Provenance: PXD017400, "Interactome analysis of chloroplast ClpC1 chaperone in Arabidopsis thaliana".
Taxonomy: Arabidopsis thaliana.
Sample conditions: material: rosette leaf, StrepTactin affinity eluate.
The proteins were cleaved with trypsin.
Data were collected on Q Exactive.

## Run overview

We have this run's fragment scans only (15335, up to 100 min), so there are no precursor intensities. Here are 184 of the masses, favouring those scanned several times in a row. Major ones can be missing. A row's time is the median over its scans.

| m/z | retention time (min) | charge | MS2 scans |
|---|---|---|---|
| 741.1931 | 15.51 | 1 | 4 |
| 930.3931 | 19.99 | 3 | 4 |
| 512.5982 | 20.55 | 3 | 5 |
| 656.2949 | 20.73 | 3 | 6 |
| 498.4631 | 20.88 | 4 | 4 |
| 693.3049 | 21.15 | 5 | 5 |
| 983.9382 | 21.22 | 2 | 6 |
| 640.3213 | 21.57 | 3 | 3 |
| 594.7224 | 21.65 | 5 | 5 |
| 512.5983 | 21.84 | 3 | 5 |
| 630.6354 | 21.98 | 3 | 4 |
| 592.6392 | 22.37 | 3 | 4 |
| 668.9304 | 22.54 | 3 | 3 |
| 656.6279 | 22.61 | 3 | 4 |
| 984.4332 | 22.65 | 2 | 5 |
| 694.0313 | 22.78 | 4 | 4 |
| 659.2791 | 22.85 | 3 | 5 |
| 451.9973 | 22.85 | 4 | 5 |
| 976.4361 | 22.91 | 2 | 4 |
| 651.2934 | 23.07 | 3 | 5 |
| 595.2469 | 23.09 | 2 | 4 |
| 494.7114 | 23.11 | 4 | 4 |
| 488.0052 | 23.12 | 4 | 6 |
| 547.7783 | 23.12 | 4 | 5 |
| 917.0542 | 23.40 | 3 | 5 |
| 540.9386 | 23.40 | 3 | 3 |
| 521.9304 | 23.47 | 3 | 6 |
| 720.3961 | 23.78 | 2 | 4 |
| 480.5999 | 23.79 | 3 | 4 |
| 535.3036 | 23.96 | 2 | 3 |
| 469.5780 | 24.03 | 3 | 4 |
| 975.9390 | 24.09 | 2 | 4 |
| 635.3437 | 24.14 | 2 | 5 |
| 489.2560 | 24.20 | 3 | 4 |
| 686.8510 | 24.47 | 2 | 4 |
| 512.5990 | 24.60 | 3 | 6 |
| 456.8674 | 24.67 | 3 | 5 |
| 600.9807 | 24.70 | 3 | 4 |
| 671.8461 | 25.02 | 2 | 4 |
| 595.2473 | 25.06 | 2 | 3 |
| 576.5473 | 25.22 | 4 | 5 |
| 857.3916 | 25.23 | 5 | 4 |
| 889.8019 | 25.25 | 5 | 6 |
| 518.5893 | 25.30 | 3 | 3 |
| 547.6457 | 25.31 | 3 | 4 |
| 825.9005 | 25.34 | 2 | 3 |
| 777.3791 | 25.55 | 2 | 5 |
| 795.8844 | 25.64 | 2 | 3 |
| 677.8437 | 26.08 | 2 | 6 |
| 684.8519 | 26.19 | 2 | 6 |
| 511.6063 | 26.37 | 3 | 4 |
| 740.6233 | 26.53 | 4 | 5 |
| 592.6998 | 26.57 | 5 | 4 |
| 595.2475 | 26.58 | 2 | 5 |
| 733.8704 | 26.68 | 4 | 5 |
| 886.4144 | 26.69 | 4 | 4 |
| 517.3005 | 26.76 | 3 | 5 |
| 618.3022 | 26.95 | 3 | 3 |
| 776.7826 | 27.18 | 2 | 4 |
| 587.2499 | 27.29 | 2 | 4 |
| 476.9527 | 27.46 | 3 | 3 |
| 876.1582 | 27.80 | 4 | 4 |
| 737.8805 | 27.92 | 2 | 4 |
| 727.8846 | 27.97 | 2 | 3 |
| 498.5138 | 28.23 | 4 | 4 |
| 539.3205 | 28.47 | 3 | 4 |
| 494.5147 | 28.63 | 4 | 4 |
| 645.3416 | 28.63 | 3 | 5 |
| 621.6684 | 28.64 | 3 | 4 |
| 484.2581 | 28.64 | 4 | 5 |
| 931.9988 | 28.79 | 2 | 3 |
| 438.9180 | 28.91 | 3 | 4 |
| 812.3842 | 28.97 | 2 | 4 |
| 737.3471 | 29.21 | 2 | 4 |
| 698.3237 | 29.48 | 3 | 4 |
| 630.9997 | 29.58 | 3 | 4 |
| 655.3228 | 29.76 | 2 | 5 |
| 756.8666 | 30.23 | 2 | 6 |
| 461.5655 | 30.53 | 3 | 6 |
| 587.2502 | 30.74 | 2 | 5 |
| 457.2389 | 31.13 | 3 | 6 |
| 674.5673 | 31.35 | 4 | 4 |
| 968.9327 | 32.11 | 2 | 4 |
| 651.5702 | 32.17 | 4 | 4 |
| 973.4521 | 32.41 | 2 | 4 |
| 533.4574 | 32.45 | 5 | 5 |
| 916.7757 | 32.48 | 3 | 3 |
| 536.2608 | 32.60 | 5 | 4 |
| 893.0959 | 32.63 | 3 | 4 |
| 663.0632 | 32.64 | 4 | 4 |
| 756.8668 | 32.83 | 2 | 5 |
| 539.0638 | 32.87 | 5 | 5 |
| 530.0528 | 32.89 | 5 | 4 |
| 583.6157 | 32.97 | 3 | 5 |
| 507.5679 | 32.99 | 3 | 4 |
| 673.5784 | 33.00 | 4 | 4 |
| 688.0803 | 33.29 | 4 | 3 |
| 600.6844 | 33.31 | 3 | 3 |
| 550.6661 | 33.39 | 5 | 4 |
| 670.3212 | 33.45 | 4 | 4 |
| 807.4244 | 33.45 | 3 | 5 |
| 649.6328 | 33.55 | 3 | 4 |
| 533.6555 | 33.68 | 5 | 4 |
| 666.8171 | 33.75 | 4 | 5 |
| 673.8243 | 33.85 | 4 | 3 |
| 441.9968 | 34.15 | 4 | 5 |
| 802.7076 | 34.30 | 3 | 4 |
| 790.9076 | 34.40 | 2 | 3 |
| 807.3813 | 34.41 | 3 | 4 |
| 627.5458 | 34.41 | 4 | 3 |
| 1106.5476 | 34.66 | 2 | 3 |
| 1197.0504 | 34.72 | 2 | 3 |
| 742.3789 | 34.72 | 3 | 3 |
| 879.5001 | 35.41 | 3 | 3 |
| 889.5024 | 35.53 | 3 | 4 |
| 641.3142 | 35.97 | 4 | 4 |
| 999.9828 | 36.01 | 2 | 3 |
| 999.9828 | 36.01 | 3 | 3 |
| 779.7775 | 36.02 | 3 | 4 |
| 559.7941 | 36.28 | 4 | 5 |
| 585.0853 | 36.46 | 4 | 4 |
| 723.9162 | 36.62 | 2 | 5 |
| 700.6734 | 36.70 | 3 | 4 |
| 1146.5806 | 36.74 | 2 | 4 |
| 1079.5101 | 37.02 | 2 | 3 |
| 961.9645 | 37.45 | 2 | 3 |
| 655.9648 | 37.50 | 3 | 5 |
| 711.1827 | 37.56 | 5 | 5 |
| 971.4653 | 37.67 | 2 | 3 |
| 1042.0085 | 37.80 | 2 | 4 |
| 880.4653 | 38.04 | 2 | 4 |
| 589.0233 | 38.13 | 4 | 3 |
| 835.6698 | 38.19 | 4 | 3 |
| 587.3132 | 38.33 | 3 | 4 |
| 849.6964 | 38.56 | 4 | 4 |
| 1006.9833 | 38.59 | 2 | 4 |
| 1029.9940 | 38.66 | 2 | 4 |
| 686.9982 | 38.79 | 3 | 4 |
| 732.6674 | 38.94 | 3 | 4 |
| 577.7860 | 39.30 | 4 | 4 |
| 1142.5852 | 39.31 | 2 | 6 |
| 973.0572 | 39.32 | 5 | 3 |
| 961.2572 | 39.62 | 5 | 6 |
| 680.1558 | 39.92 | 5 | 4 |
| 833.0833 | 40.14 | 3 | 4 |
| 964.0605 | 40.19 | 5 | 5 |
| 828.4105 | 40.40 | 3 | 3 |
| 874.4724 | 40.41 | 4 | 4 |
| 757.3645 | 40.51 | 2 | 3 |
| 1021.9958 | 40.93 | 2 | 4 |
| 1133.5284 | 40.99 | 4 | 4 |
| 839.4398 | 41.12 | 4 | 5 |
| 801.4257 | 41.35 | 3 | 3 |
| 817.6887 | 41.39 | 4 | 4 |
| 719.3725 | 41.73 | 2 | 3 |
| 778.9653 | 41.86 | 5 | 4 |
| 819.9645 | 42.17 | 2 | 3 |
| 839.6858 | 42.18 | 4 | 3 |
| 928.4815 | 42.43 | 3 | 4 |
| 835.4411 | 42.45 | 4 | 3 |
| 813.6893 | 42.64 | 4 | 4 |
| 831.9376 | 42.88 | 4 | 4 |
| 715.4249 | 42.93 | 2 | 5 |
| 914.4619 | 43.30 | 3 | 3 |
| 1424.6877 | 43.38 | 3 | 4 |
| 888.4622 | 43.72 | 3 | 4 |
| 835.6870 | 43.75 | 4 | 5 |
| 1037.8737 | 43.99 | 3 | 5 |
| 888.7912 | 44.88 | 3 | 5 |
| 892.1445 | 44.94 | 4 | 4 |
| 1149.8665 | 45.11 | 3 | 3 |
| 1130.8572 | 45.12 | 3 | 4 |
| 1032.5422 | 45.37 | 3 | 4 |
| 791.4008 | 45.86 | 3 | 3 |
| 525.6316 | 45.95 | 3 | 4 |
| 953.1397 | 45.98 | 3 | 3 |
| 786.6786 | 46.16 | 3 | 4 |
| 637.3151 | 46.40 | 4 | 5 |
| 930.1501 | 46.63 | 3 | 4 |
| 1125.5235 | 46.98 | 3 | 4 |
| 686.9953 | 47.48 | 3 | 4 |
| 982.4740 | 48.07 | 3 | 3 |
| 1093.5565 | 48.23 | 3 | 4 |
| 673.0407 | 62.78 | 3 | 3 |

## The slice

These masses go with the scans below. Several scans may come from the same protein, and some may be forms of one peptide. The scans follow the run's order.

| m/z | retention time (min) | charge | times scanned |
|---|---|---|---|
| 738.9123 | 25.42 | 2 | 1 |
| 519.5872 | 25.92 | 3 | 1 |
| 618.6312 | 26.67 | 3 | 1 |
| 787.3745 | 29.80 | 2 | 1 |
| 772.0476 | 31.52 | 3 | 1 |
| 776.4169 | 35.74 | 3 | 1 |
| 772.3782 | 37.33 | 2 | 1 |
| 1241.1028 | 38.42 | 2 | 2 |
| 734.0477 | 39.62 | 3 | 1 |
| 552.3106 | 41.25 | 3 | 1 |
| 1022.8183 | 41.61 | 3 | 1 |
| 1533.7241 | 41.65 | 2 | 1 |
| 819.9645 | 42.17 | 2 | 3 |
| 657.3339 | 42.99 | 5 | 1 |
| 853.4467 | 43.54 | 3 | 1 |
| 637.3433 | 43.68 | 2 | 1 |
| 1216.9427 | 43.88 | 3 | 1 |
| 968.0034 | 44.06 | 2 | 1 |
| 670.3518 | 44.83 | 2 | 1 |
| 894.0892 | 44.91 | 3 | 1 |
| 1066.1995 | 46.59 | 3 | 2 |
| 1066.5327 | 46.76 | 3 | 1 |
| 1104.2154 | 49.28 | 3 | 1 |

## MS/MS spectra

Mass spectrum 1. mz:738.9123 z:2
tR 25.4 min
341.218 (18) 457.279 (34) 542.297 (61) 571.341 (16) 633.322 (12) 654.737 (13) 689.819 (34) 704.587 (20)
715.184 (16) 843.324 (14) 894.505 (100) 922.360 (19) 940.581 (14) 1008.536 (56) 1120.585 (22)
Rank 1: LQVQNPAALPSNPK - strong
Peak labels:
m/z 341.218: b(3)
m/z 542.297: y(5)
m/z 894.505: y(9)
m/z 1008.536: y(10)

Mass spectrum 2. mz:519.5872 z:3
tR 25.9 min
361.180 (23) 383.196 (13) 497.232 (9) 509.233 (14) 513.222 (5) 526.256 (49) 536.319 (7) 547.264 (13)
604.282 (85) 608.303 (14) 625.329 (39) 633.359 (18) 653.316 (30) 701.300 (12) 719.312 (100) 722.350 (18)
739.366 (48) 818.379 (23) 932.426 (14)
Rank 1: KNPDAVNVDGWADR - very strong
Peak labels:
m/z 361.180: y(3)
m/z 497.232: b(10)-NH3^2
m/z 509.233: b(5)-NH3
m/z 526.256: b(5)
m/z 547.264: y(4)
m/z 604.282: y(5)
m/z 608.303: b(6)-NH3
m/z 625.329: b(6)
m/z 701.300: y(6)-H2O
m/z 719.312: y(6)
m/z 722.350: b(7)-NH3
m/z 739.366: b(7)
m/z 818.379: y(7)
m/z 932.426: y(8)

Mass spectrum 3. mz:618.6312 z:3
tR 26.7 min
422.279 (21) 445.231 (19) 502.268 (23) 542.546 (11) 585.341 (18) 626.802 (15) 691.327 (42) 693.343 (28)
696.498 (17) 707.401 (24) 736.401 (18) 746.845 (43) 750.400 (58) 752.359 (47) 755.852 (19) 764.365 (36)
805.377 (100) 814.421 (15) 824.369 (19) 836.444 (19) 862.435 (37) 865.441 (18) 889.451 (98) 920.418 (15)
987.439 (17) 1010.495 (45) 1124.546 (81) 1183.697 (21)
Rank 1: MLVEEQNC[Propionamide]EEGVFKK - strong
Peak labels:
m/z 422.279: y(3)
m/z 626.802: y(10)^2
m/z 691.327: y(11)^2
m/z 707.401: y(6)
m/z 746.845: y(12)-H2O^2
m/z 755.852: y(12)^2
m/z 805.377: y(13)^2
m/z 836.444: y(7)
m/z 1010.495: y(8)
m/z 1124.546: y(9)

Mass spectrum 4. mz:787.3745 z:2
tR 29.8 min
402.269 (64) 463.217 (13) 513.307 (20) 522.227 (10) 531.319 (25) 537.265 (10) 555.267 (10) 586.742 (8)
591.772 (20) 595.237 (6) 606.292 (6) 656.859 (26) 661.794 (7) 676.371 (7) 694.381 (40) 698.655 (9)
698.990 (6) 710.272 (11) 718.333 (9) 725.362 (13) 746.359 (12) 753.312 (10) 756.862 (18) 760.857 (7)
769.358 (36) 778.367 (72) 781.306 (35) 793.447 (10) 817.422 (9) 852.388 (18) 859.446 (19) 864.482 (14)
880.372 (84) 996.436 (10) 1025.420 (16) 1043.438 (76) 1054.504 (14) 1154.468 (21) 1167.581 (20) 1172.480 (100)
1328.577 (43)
Rank 1: NVGSNVDAVYEVGVK with an aluminium ion in place of three protons (+23.958 Da); the site is not settled - weak
Peak labels:
m/z 402.269: y(4)
m/z 463.217: AVYE internal
m/z 513.307: y(5)-H2O
m/z 531.319: y(5)
m/z 676.371: y(6)-H2O
m/z 694.381: y(6)
m/z 710.272: b(7)
m/z 753.312: a(8)
m/z 778.367: precursor-H2O^2
m/z 781.306: b(8)
m/z 793.447: y(7)
m/z 864.482: y(8)
m/z 880.372: b(9)
m/z 1025.420: b(10)-H2O
m/z 1043.438: b(10)
m/z 1154.468: b(11)-H2O
m/z 1172.480: b(11)
m/z 1328.577: b(13)

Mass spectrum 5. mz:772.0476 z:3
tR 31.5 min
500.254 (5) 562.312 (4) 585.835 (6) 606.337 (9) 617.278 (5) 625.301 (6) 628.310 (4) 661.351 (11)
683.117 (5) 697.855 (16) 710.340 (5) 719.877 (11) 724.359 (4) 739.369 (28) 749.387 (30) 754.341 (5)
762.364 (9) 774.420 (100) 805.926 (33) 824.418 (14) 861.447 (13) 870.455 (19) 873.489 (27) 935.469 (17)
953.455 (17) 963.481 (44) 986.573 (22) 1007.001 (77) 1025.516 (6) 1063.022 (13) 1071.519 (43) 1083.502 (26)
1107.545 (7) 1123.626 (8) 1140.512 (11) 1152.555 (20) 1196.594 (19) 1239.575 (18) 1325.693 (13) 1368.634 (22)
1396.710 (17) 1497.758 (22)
Rank 1: TAESGEELTADSHLVPATMVGAK - very strong
Peak labels:
m/z 500.254: PATMV internal
m/z 562.312: y(11)^2
m/z 606.337: y(6)
m/z 749.387: y(15)^2
m/z 774.420: y(8)
m/z 805.926: y(16)^2
m/z 861.447: y(17)-H2O^2
m/z 870.455: y(17)^2
m/z 873.489: y(9)
m/z 963.481: y(19)^2
m/z 986.573: y(10)
m/z 1007.001: y(20)^2
m/z 1063.022: y(21)-NH3^2
m/z 1071.519: y(21)^2
m/z 1123.626: y(11)
m/z 1325.693: y(13)
m/z 1396.710: y(14)
m/z 1497.758: y(15)

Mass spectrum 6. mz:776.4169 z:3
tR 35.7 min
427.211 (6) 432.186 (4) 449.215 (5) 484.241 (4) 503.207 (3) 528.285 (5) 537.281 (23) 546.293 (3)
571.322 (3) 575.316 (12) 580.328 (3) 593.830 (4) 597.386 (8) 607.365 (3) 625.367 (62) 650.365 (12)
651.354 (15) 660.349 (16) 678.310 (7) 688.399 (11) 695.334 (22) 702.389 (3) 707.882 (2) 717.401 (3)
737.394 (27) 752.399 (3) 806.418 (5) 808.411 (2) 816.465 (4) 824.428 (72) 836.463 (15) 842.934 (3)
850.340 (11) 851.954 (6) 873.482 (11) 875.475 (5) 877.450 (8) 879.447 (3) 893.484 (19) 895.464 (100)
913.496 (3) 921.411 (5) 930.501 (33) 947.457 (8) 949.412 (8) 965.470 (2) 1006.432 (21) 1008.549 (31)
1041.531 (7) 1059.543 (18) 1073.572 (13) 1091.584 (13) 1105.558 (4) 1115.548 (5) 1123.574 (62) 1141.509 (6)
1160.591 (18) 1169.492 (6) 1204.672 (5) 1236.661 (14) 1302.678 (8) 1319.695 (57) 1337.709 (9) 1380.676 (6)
Rank 1: KGVSGPVPNGPTLDIASSLYQAR - very strong
Peak labels:
m/z 537.281: y(4)
m/z 546.293: b(12)^2
m/z 593.830: b(13)-H2O^2
m/z 625.367: b(7)
m/z 650.365: y(5)
m/z 660.349: b(14)^2
m/z 707.882: b(15)-H2O^2
m/z 737.394: y(6)
m/z 806.418: y(7)-H2O
m/z 824.428: y(7)
m/z 836.463: b(9)
m/z 842.934: y(16)-H2O^2
m/z 875.475: b(10)-H2O
m/z 877.450: y(8)-H2O
m/z 893.484: b(10)
m/z 895.464: y(8)
m/z 1008.549: y(9)
m/z 1073.572: b(12)-H2O
m/z 1091.584: b(12)
m/z 1105.558: y(10)-H2O
m/z 1123.574: y(10)
m/z 1204.672: b(13)
m/z 1236.661: y(11)
m/z 1302.678: b(14)-NH3
m/z 1319.695: b(14)
m/z 1337.709: y(12)

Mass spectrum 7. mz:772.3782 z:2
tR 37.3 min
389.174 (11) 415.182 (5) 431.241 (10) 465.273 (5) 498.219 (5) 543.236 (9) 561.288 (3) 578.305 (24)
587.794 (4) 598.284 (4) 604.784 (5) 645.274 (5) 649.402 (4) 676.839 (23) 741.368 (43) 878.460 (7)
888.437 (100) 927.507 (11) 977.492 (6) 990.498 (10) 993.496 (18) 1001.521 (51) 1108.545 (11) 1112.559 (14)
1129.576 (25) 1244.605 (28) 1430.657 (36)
Rank 1: IGEDQLFYFQQR - strong
Peak labels:
m/z 415.182: b(4)
m/z 431.241: y(3)
m/z 543.236: b(5)
m/z 578.305: y(4)
m/z 741.368: y(5)
m/z 888.437: y(6)
m/z 1001.521: y(7)
m/z 1112.559: y(8)-NH3
m/z 1129.576: y(8)
m/z 1244.605: y(9)
m/z 1430.657: y(11)

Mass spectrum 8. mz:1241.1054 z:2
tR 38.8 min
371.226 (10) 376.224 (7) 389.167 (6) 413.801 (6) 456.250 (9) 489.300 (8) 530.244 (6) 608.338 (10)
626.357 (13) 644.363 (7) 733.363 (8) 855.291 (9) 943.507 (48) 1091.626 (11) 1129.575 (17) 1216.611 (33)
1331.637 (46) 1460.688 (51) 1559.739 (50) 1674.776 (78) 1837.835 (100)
Rank 1: SALVTTAYDVEN[Deamidated]SGEPIEDLATGK - strong
Peak labels:
m/z 371.226: b(4)
m/z 376.224: y(4)
m/z 489.300: y(5)
m/z 626.357: b(7)-H2O
m/z 644.363: b(7)
m/z 733.363: y(7)
m/z 943.507: y(9)
m/z 1129.575: y(11)
m/z 1216.611: y(12)
m/z 1331.637: y(13)
m/z 1460.688: y(14)
m/z 1559.739: y(15)
m/z 1674.776: y(16)
m/z 1837.835: y(17)

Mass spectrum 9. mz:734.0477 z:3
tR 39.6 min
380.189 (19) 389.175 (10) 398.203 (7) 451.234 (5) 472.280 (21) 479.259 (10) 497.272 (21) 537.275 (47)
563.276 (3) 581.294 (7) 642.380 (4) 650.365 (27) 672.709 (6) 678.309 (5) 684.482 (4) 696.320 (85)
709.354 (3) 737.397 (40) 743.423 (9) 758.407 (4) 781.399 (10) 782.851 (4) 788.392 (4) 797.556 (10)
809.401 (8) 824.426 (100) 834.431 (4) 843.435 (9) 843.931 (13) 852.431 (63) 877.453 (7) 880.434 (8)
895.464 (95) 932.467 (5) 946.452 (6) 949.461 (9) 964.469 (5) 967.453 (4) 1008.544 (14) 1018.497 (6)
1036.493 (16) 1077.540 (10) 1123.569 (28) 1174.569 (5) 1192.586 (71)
Compared with scan 6, this peptide measures about 127.11 Da lighter. Recurring here: that scan's y(4), y(5), y(6), y(7), y(8), y(9) and y(10). Moved by the same mass: that scan's b(9) to 709.354 (b(8) here), b(12) to 964.469 (b(11) here), b(13) to 1077.540 (b(12) here), b(14) to 1192.586 (b(13) here).
Rank 1: GVSGPVPN[Deamidated]GPTLDIASSLYQAR - strong
Peak labels:
m/z 380.189: b(5)-H2O
m/z 398.203: b(5)
m/z 479.259: b(6)-H2O
m/z 497.272: b(6)
m/z 537.275: y(4)
m/z 581.294: PN[Deamidated]GPTL internal
m/z 650.365: y(5)
m/z 709.354: b(8)
m/z 737.397: y(6)
m/z 824.426: y(7)
m/z 843.435: y(16)-H2O^2
m/z 843.931: y(16)-NH3^2
m/z 852.431: y(16)^2
m/z 877.453: y(8)-H2O
m/z 895.464: y(8)
m/z 946.452: b(11)-H2O
m/z 964.469: b(11)
m/z 1008.544: y(9)
m/z 1077.540: b(12)
m/z 1123.569: y(10)
m/z 1174.569: b(13)-H2O
m/z 1192.586: b(13)

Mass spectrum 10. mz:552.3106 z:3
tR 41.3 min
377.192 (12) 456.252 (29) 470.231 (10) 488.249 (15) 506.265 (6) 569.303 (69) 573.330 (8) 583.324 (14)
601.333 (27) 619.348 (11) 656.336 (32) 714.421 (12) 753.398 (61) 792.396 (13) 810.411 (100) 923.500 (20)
Rank 1: ISFLGTLIGPSP[Oxidation]PSPR - very weak
Peak labels:
m/z 377.192: y(7)^2
m/z 456.252: y(4)
m/z 569.303: y(5)
m/z 601.333: b(6)-H2O
m/z 619.348: b(6)
m/z 656.336: y(6)
m/z 714.421: b(7)-H2O
m/z 753.398: y(7)
m/z 792.396: y(8)-H2O
m/z 810.411: y(8)
m/z 923.500: y(9)

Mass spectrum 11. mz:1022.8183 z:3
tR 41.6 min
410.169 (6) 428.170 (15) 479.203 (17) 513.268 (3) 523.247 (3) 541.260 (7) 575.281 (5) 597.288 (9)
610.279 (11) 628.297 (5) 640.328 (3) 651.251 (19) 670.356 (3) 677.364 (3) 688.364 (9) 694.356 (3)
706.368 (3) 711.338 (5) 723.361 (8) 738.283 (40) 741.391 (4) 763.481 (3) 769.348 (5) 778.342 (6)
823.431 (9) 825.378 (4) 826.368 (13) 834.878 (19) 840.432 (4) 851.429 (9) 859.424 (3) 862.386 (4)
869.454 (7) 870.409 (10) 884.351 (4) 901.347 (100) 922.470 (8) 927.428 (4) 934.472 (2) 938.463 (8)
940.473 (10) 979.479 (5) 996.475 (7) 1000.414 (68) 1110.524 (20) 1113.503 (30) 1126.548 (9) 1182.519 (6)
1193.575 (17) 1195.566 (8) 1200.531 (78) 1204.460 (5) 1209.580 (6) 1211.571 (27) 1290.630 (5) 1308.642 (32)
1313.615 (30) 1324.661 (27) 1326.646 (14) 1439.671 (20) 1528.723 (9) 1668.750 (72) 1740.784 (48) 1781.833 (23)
Rank 1: VFTGTSLYAGESLPDSQLSLVYSGDC[Carbamidomethyl]GSR - very strong
Peak labels:
m/z 479.203: y(4)
m/z 541.260: PDSQL internal
m/z 575.281: b(6)-H2O
m/z 628.297: PDSQLS internal
m/z 651.251: y(6)
m/z 688.364: b(7)-H2O
m/z 706.368: b(7)
m/z 738.283: y(7)
m/z 851.429: b(8)-H2O
m/z 862.386: y(16)-NH3^2
m/z 901.347: y(8)
m/z 922.470: b(9)-H2O
m/z 927.428: y(17)^2
m/z 940.473: b(9)
m/z 979.479: b(10)-H2O
m/z 1000.414: y(9)
m/z 1113.503: y(10)
m/z 1126.548: b(11)
m/z 1182.519: y(11)-H2O
m/z 1195.566: b(12)-H2O
m/z 1200.531: y(11)
m/z 1308.642: b(13)-H2O
m/z 1313.615: y(12)
m/z 1326.646: b(13)
m/z 1528.723: y(14)
m/z 1740.784: y(16)

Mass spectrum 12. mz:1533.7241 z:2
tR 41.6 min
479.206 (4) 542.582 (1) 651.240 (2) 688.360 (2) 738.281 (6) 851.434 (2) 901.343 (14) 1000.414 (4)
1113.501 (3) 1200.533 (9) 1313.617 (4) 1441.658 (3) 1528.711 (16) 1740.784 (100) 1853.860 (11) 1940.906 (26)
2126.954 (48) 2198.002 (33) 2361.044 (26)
The same neutral mass as scan 11, at another charge and at about the same time. The peaks in common include scan 11's y(7), y(8), y(9), y(10), y(11), y(12), y(14) and y(16).
Rank 1: VFTGTSLYAGESLPDSQLSLVYSGDC[Carbamidomethyl]GSR - very strong
Peak labels:
m/z 479.206: y(4)
m/z 651.240: y(6)
m/z 688.360: b(7)-H2O
m/z 738.281: y(7)
m/z 851.434: b(8)-H2O
m/z 901.343: y(8)
m/z 1000.414: y(9)
m/z 1113.501: y(10)
m/z 1200.533: y(11)
m/z 1313.617: y(12)
m/z 1441.658: y(13)
m/z 1528.711: y(14)
m/z 1740.784: y(16)
m/z 1853.860: y(17)
m/z 1940.906: y(18)
m/z 2126.954: y(20)
m/z 2198.002: y(21)
m/z 2361.044: y(22)

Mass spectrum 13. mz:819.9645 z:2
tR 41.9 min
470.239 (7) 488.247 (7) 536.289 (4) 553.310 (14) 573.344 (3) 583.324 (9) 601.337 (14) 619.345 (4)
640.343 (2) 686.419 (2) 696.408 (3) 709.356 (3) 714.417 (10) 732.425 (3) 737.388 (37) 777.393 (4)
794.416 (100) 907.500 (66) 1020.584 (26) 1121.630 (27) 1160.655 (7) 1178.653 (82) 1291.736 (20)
Rank 1: ISFLGTLIGPSPPSPR - very strong
Peak labels:
m/z 553.310: y(5)
m/z 601.337: b(6)-H2O
m/z 619.345: b(6)
m/z 640.343: y(6)
m/z 714.417: b(7)-H2O
m/z 732.425: b(7)
m/z 737.388: y(7)
m/z 777.393: y(8)-NH3
m/z 794.416: y(8)
m/z 907.500: y(9)
m/z 1020.584: y(10)
m/z 1121.630: y(11)
m/z 1178.653: y(12)
m/z 1291.736: y(13)

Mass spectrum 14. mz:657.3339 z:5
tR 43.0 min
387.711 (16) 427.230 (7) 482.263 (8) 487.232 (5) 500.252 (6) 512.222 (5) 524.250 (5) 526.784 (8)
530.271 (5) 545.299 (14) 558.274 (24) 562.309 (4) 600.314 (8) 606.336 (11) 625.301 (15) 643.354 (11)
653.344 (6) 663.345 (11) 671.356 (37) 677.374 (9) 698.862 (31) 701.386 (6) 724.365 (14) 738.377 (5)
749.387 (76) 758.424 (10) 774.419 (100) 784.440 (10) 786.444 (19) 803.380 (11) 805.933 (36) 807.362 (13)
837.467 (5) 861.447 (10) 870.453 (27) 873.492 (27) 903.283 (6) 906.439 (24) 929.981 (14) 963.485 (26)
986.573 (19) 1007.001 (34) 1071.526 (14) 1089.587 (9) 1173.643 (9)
Against scan 5, this peptide measures about 968.51 Da heavier. Recurring here: scan 5's y(10), y(11)^2, y(15)^2, y(16)^2, y(17)^2, y(19)^2, y(20)^2 and y(21)^2.
Rank 1: LAGGAGMILANTAESGEELTADSHLVPATMVGAK - very strong
Peak labels:
m/z 387.711: y(8)^2
m/z 427.230: b(6)
m/z 500.252: PATMV internal
m/z 558.274: b(7)
m/z 562.309: y(11)^2
m/z 606.336: y(6)
m/z 653.344: b(8)-H2O
m/z 663.345: y(13)^2
m/z 671.356: b(8)
m/z 677.374: y(7)
m/z 698.862: y(14)^2
m/z 738.377: y(22)^3
m/z 749.387: y(15)^2
m/z 774.419: y(8)
m/z 784.440: b(9)
m/z 805.933: y(16)^2
m/z 837.467: b(10)-H2O
m/z 861.447: y(17)-H2O^2
m/z 870.453: y(17)^2
m/z 873.492: y(9)
m/z 963.485: y(19)^2
m/z 986.573: y(10)
m/z 1007.001: y(20)^2
m/z 1071.526: y(21)^2

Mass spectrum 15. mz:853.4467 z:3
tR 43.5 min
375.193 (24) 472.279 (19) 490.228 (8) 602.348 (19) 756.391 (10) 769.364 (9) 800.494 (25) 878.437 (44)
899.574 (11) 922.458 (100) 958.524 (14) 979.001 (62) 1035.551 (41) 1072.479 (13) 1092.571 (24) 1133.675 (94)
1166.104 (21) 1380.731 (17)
Rank 1: VQFNIISGTSMSC[Carbamidomethyl]PHVSGLAALLR - strong
Peak labels:
m/z 756.391: y(14)^2
m/z 800.494: y(8)
m/z 899.574: y(9)
m/z 922.458: y(18)^2
m/z 979.001: y(19)^2
m/z 1035.551: y(20)^2
m/z 1092.571: y(21)^2
m/z 1133.675: y(11)
m/z 1166.104: y(22)^2
m/z 1380.731: y(13)

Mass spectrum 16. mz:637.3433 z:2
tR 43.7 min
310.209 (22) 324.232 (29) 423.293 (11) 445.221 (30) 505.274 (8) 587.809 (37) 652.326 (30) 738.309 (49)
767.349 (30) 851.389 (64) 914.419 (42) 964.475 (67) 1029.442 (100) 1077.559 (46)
Rank 1: VPLEPSFVETR - strong
Peak labels:
m/z 310.209: b(3)
m/z 587.809: y(10)^2
m/z 964.475: y(8)
m/z 1077.559: y(9)
Likely co-fragmented peptide: MLDFDFLC[Carbamidomethyl]GR/2 at m/z 637.29, with y(5) 652.326, y(6) 767.349, y(7) 914.419, y(8) 1029.442

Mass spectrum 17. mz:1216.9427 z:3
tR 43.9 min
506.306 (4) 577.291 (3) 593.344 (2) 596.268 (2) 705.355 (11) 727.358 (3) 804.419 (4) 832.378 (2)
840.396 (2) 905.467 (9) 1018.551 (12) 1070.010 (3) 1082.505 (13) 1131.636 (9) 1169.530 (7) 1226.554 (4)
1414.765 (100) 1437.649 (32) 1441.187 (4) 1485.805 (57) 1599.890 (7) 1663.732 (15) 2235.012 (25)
Rank 1: HGIVVSC[Carbamidomethyl]SAGNSGPNPETATNIAPWILTVGASTVDR - strong
Peak labels:
m/z 506.306: b(5)
m/z 577.291: y(5)
m/z 593.344: b(6)
m/z 705.355: y(7)
m/z 804.419: y(8)
m/z 832.378: b(17)^2
m/z 840.396: b(8)
m/z 905.467: y(9)
m/z 1018.551: y(10)
m/z 1082.505: b(11)
m/z 1131.636: y(11)
m/z 1169.530: b(12)
m/z 1226.554: b(13)
m/z 1414.765: y(13)
m/z 1437.649: b(15)
m/z 1485.805: y(14)
m/z 1663.732: b(17)
m/z 2235.012: b(23)

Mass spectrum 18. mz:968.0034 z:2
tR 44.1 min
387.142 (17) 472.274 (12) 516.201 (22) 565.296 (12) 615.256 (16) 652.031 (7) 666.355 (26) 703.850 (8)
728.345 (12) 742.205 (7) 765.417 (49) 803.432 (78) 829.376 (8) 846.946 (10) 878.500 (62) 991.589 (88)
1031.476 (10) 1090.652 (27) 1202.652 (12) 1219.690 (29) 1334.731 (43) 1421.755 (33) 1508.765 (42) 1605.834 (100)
Rank 1: ELSPSSDEVIIVTSSLMK - very strong
Peak labels:
m/z 565.296: y(5)
m/z 666.355: y(6)
m/z 765.417: y(7)
m/z 803.432: y(15)^2
m/z 846.946: y(16)^2
m/z 878.500: y(8)
m/z 991.589: y(9)
m/z 1090.652: y(10)
m/z 1202.652: y(11)-NH3
m/z 1219.690: y(11)
m/z 1334.731: y(12)
m/z 1421.755: y(13)
m/z 1508.765: y(14)
m/z 1605.834: y(15)

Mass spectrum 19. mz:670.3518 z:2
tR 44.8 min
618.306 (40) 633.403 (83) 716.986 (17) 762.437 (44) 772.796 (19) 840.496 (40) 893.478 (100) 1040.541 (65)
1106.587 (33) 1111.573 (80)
Rank 1: DLAFMEPYLLK - very strong
Peak labels:
m/z 633.403: y(5)
m/z 762.437: y(6)
m/z 893.478: y(7)
m/z 1040.541: y(8)
m/z 1111.573: y(9)

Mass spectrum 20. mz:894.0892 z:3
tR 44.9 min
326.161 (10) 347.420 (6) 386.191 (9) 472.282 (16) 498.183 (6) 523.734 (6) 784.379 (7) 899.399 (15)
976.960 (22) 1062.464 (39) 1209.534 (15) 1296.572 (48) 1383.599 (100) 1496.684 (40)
Rank 1: TDSPDLVASLNALSSFYDENSAHAR - strong
Peak labels:
m/z 498.183: b(5)-H2O
m/z 784.379: y(7)
m/z 899.399: y(8)
m/z 976.960: y(18)^2
m/z 1062.464: y(9)
m/z 1209.534: y(10)
m/z 1296.572: y(11)
m/z 1383.599: y(12)
m/z 1496.684: y(13)

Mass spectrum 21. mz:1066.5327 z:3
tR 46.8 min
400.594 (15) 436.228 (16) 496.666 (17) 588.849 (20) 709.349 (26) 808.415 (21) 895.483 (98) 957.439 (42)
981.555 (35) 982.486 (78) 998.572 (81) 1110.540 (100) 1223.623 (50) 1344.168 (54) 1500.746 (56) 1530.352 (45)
Rank 1: IPGVFNLGSIPTSPSGGN[Deamidated]GGYLQSSVMAANFR selected as M+1 - strong
Peak labels:
m/z 436.228: y(3)
m/z 709.349: y(6)
m/z 808.415: y(7)
m/z 957.439: y(19)^2
m/z 981.555: b(10)-NH3
m/z 982.486: y(9)
m/z 998.572: b(10)
m/z 1110.540: y(10)
m/z 1223.623: y(11)
m/z 1500.746: y(14)

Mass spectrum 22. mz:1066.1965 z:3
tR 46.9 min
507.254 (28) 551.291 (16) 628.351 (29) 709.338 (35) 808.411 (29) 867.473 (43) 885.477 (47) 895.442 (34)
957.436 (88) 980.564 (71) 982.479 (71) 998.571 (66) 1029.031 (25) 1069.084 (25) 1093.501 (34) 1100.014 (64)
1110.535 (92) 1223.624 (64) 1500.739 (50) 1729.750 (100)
Rank 1: IPGVFNLGSIPTSPSGGN[Deamidated]GGYLQSSVMAANFR - strong
Peak labels:
m/z 628.351: b(6)
m/z 709.338: y(6)
m/z 808.411: y(7)
m/z 867.473: b(9)-H2O
m/z 885.477: b(9)
m/z 895.442: y(8)
m/z 957.436: y(19)^2
m/z 980.564: b(10)-H2O
m/z 982.479: y(9)
m/z 998.571: b(10)
m/z 1093.501: y(10)-NH3
m/z 1100.014: y(22)^2
m/z 1110.535: y(10)
m/z 1223.624: y(11)
m/z 1500.739: y(14)

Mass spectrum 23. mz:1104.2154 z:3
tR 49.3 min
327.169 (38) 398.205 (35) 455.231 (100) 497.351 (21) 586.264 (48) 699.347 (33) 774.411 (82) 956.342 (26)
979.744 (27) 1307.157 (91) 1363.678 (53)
Rank 1: [Formyl]-LAGGAGMILANTAESGEELTADSHLVPATMVGAK - weak
Peak labels:
m/z 327.169: b(4)
m/z 398.205: b(5)
m/z 455.231: b(6)
m/z 586.264: b(7)
m/z 699.347: b(8)
m/z 774.411: y(8)

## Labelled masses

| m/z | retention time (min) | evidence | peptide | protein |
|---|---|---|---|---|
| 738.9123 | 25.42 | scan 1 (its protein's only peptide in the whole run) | LQVQNPAALPSNPK | At5g39900 (rests on one peptide) |
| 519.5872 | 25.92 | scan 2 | KNPDAVNVDGWADR | ALPHA-ADR (or a close relative) |
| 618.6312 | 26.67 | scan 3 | MLVEEQNC[Propionamide]EEGVFKK | P67 |
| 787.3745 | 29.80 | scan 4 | NVGSNVDAVYEVGVK with an aluminium ion in place of three protons (+23.958 Da) (unlocalised) (only a guess) | SBT1.4, if the peptide is right |
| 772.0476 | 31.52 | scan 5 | TAESGEELTADSHLVPATMVGAK | SBT1.4 |
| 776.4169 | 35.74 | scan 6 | KGVSGPVPNGPTLDIASSLYQAR | SKS4 |
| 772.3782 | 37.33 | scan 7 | IGEDQLFYFQQR | ABCI8 (or a close relative) |
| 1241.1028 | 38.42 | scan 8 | SALVTTAYDVEN[Deamidated]SGEPIEDLATGK | SBT1.4 |
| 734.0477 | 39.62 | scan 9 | GVSGPVPN[Deamidated]GPTLDIASSLYQAR | SKS4 |
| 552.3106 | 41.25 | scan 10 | ISFLGTLIGPSP[Oxidation]PSPR (only a guess) | SBT1.4, if the peptide is right |
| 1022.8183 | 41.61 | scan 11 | VFTGTSLYAGESLPDSQLSLVYSGDC[Carbamidomethyl]GSR | SBT1.4 |
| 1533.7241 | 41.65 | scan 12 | VFTGTSLYAGESLPDSQLSLVYSGDC[Carbamidomethyl]GSR | SBT1.4 |
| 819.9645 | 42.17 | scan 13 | ISFLGTLIGPSPPSPR | SBT1.4 |
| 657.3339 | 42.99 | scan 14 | LAGGAGMILANTAESGEELTADSHLVPATMVGAK | SBT1.4 |
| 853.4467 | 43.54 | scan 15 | VQFNIISGTSMSC[Carbamidomethyl]PHVSGLAALLR | SBT1.4 |
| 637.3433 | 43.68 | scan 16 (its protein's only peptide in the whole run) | VPLEPSFVETR | Transcription initiation factor TFIID subunit 5 (A0A7G2FB64) (rests on one peptide) |
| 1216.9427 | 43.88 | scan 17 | HGIVVSC[Carbamidomethyl]SAGNSGPNPETATNIAPWILTVGASTVDR | SBT1.4 |
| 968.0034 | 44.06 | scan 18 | ELSPSSDEVIIVTSSLMK | At4g34450 |
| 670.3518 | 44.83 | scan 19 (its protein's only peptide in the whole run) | DLAFMEPYLLK | Diphthine--ammonia ligase (F4J3Q1) (rests on one peptide) |
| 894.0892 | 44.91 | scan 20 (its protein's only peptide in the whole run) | TDSPDLVASLNALSSFYDENSAHAR | COG6 (rests on one peptide) |
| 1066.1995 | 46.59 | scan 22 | IPGVFNLGSIPTSPSGGN[Deamidated]GGYLQSSVMAANFR | SKS4 |
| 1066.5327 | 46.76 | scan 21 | IPGVFNLGSIPTSPSGGN[Deamidated]GGYLQSSVMAANFR selected as M+1 | SKS4 |
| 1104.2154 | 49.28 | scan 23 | [Formyl]-LAGGAGMILANTAESGEELTADSHLVPATMVGAK (only a guess) | SBT1.4, if the peptide is right |

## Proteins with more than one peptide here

- Scans 5, 8, 11, 12, 13, 14, 15 and 17: 7 peptides of Subtilisin-like protease SBT1.4 (SBT1.4, Q9LVJ1). These scans cover residues 311-346, 359-387, 422-455, 474-489, 537-560 and 573-596 of its 777 residues. Scans 4, 10 and 23 may belong here too.
- Scans 6, 9, 21 and 22: 3 peptides of At4g22010 (SKS4, O65449). These scans cover residues 297-319 and 386-417 of its 541 residues.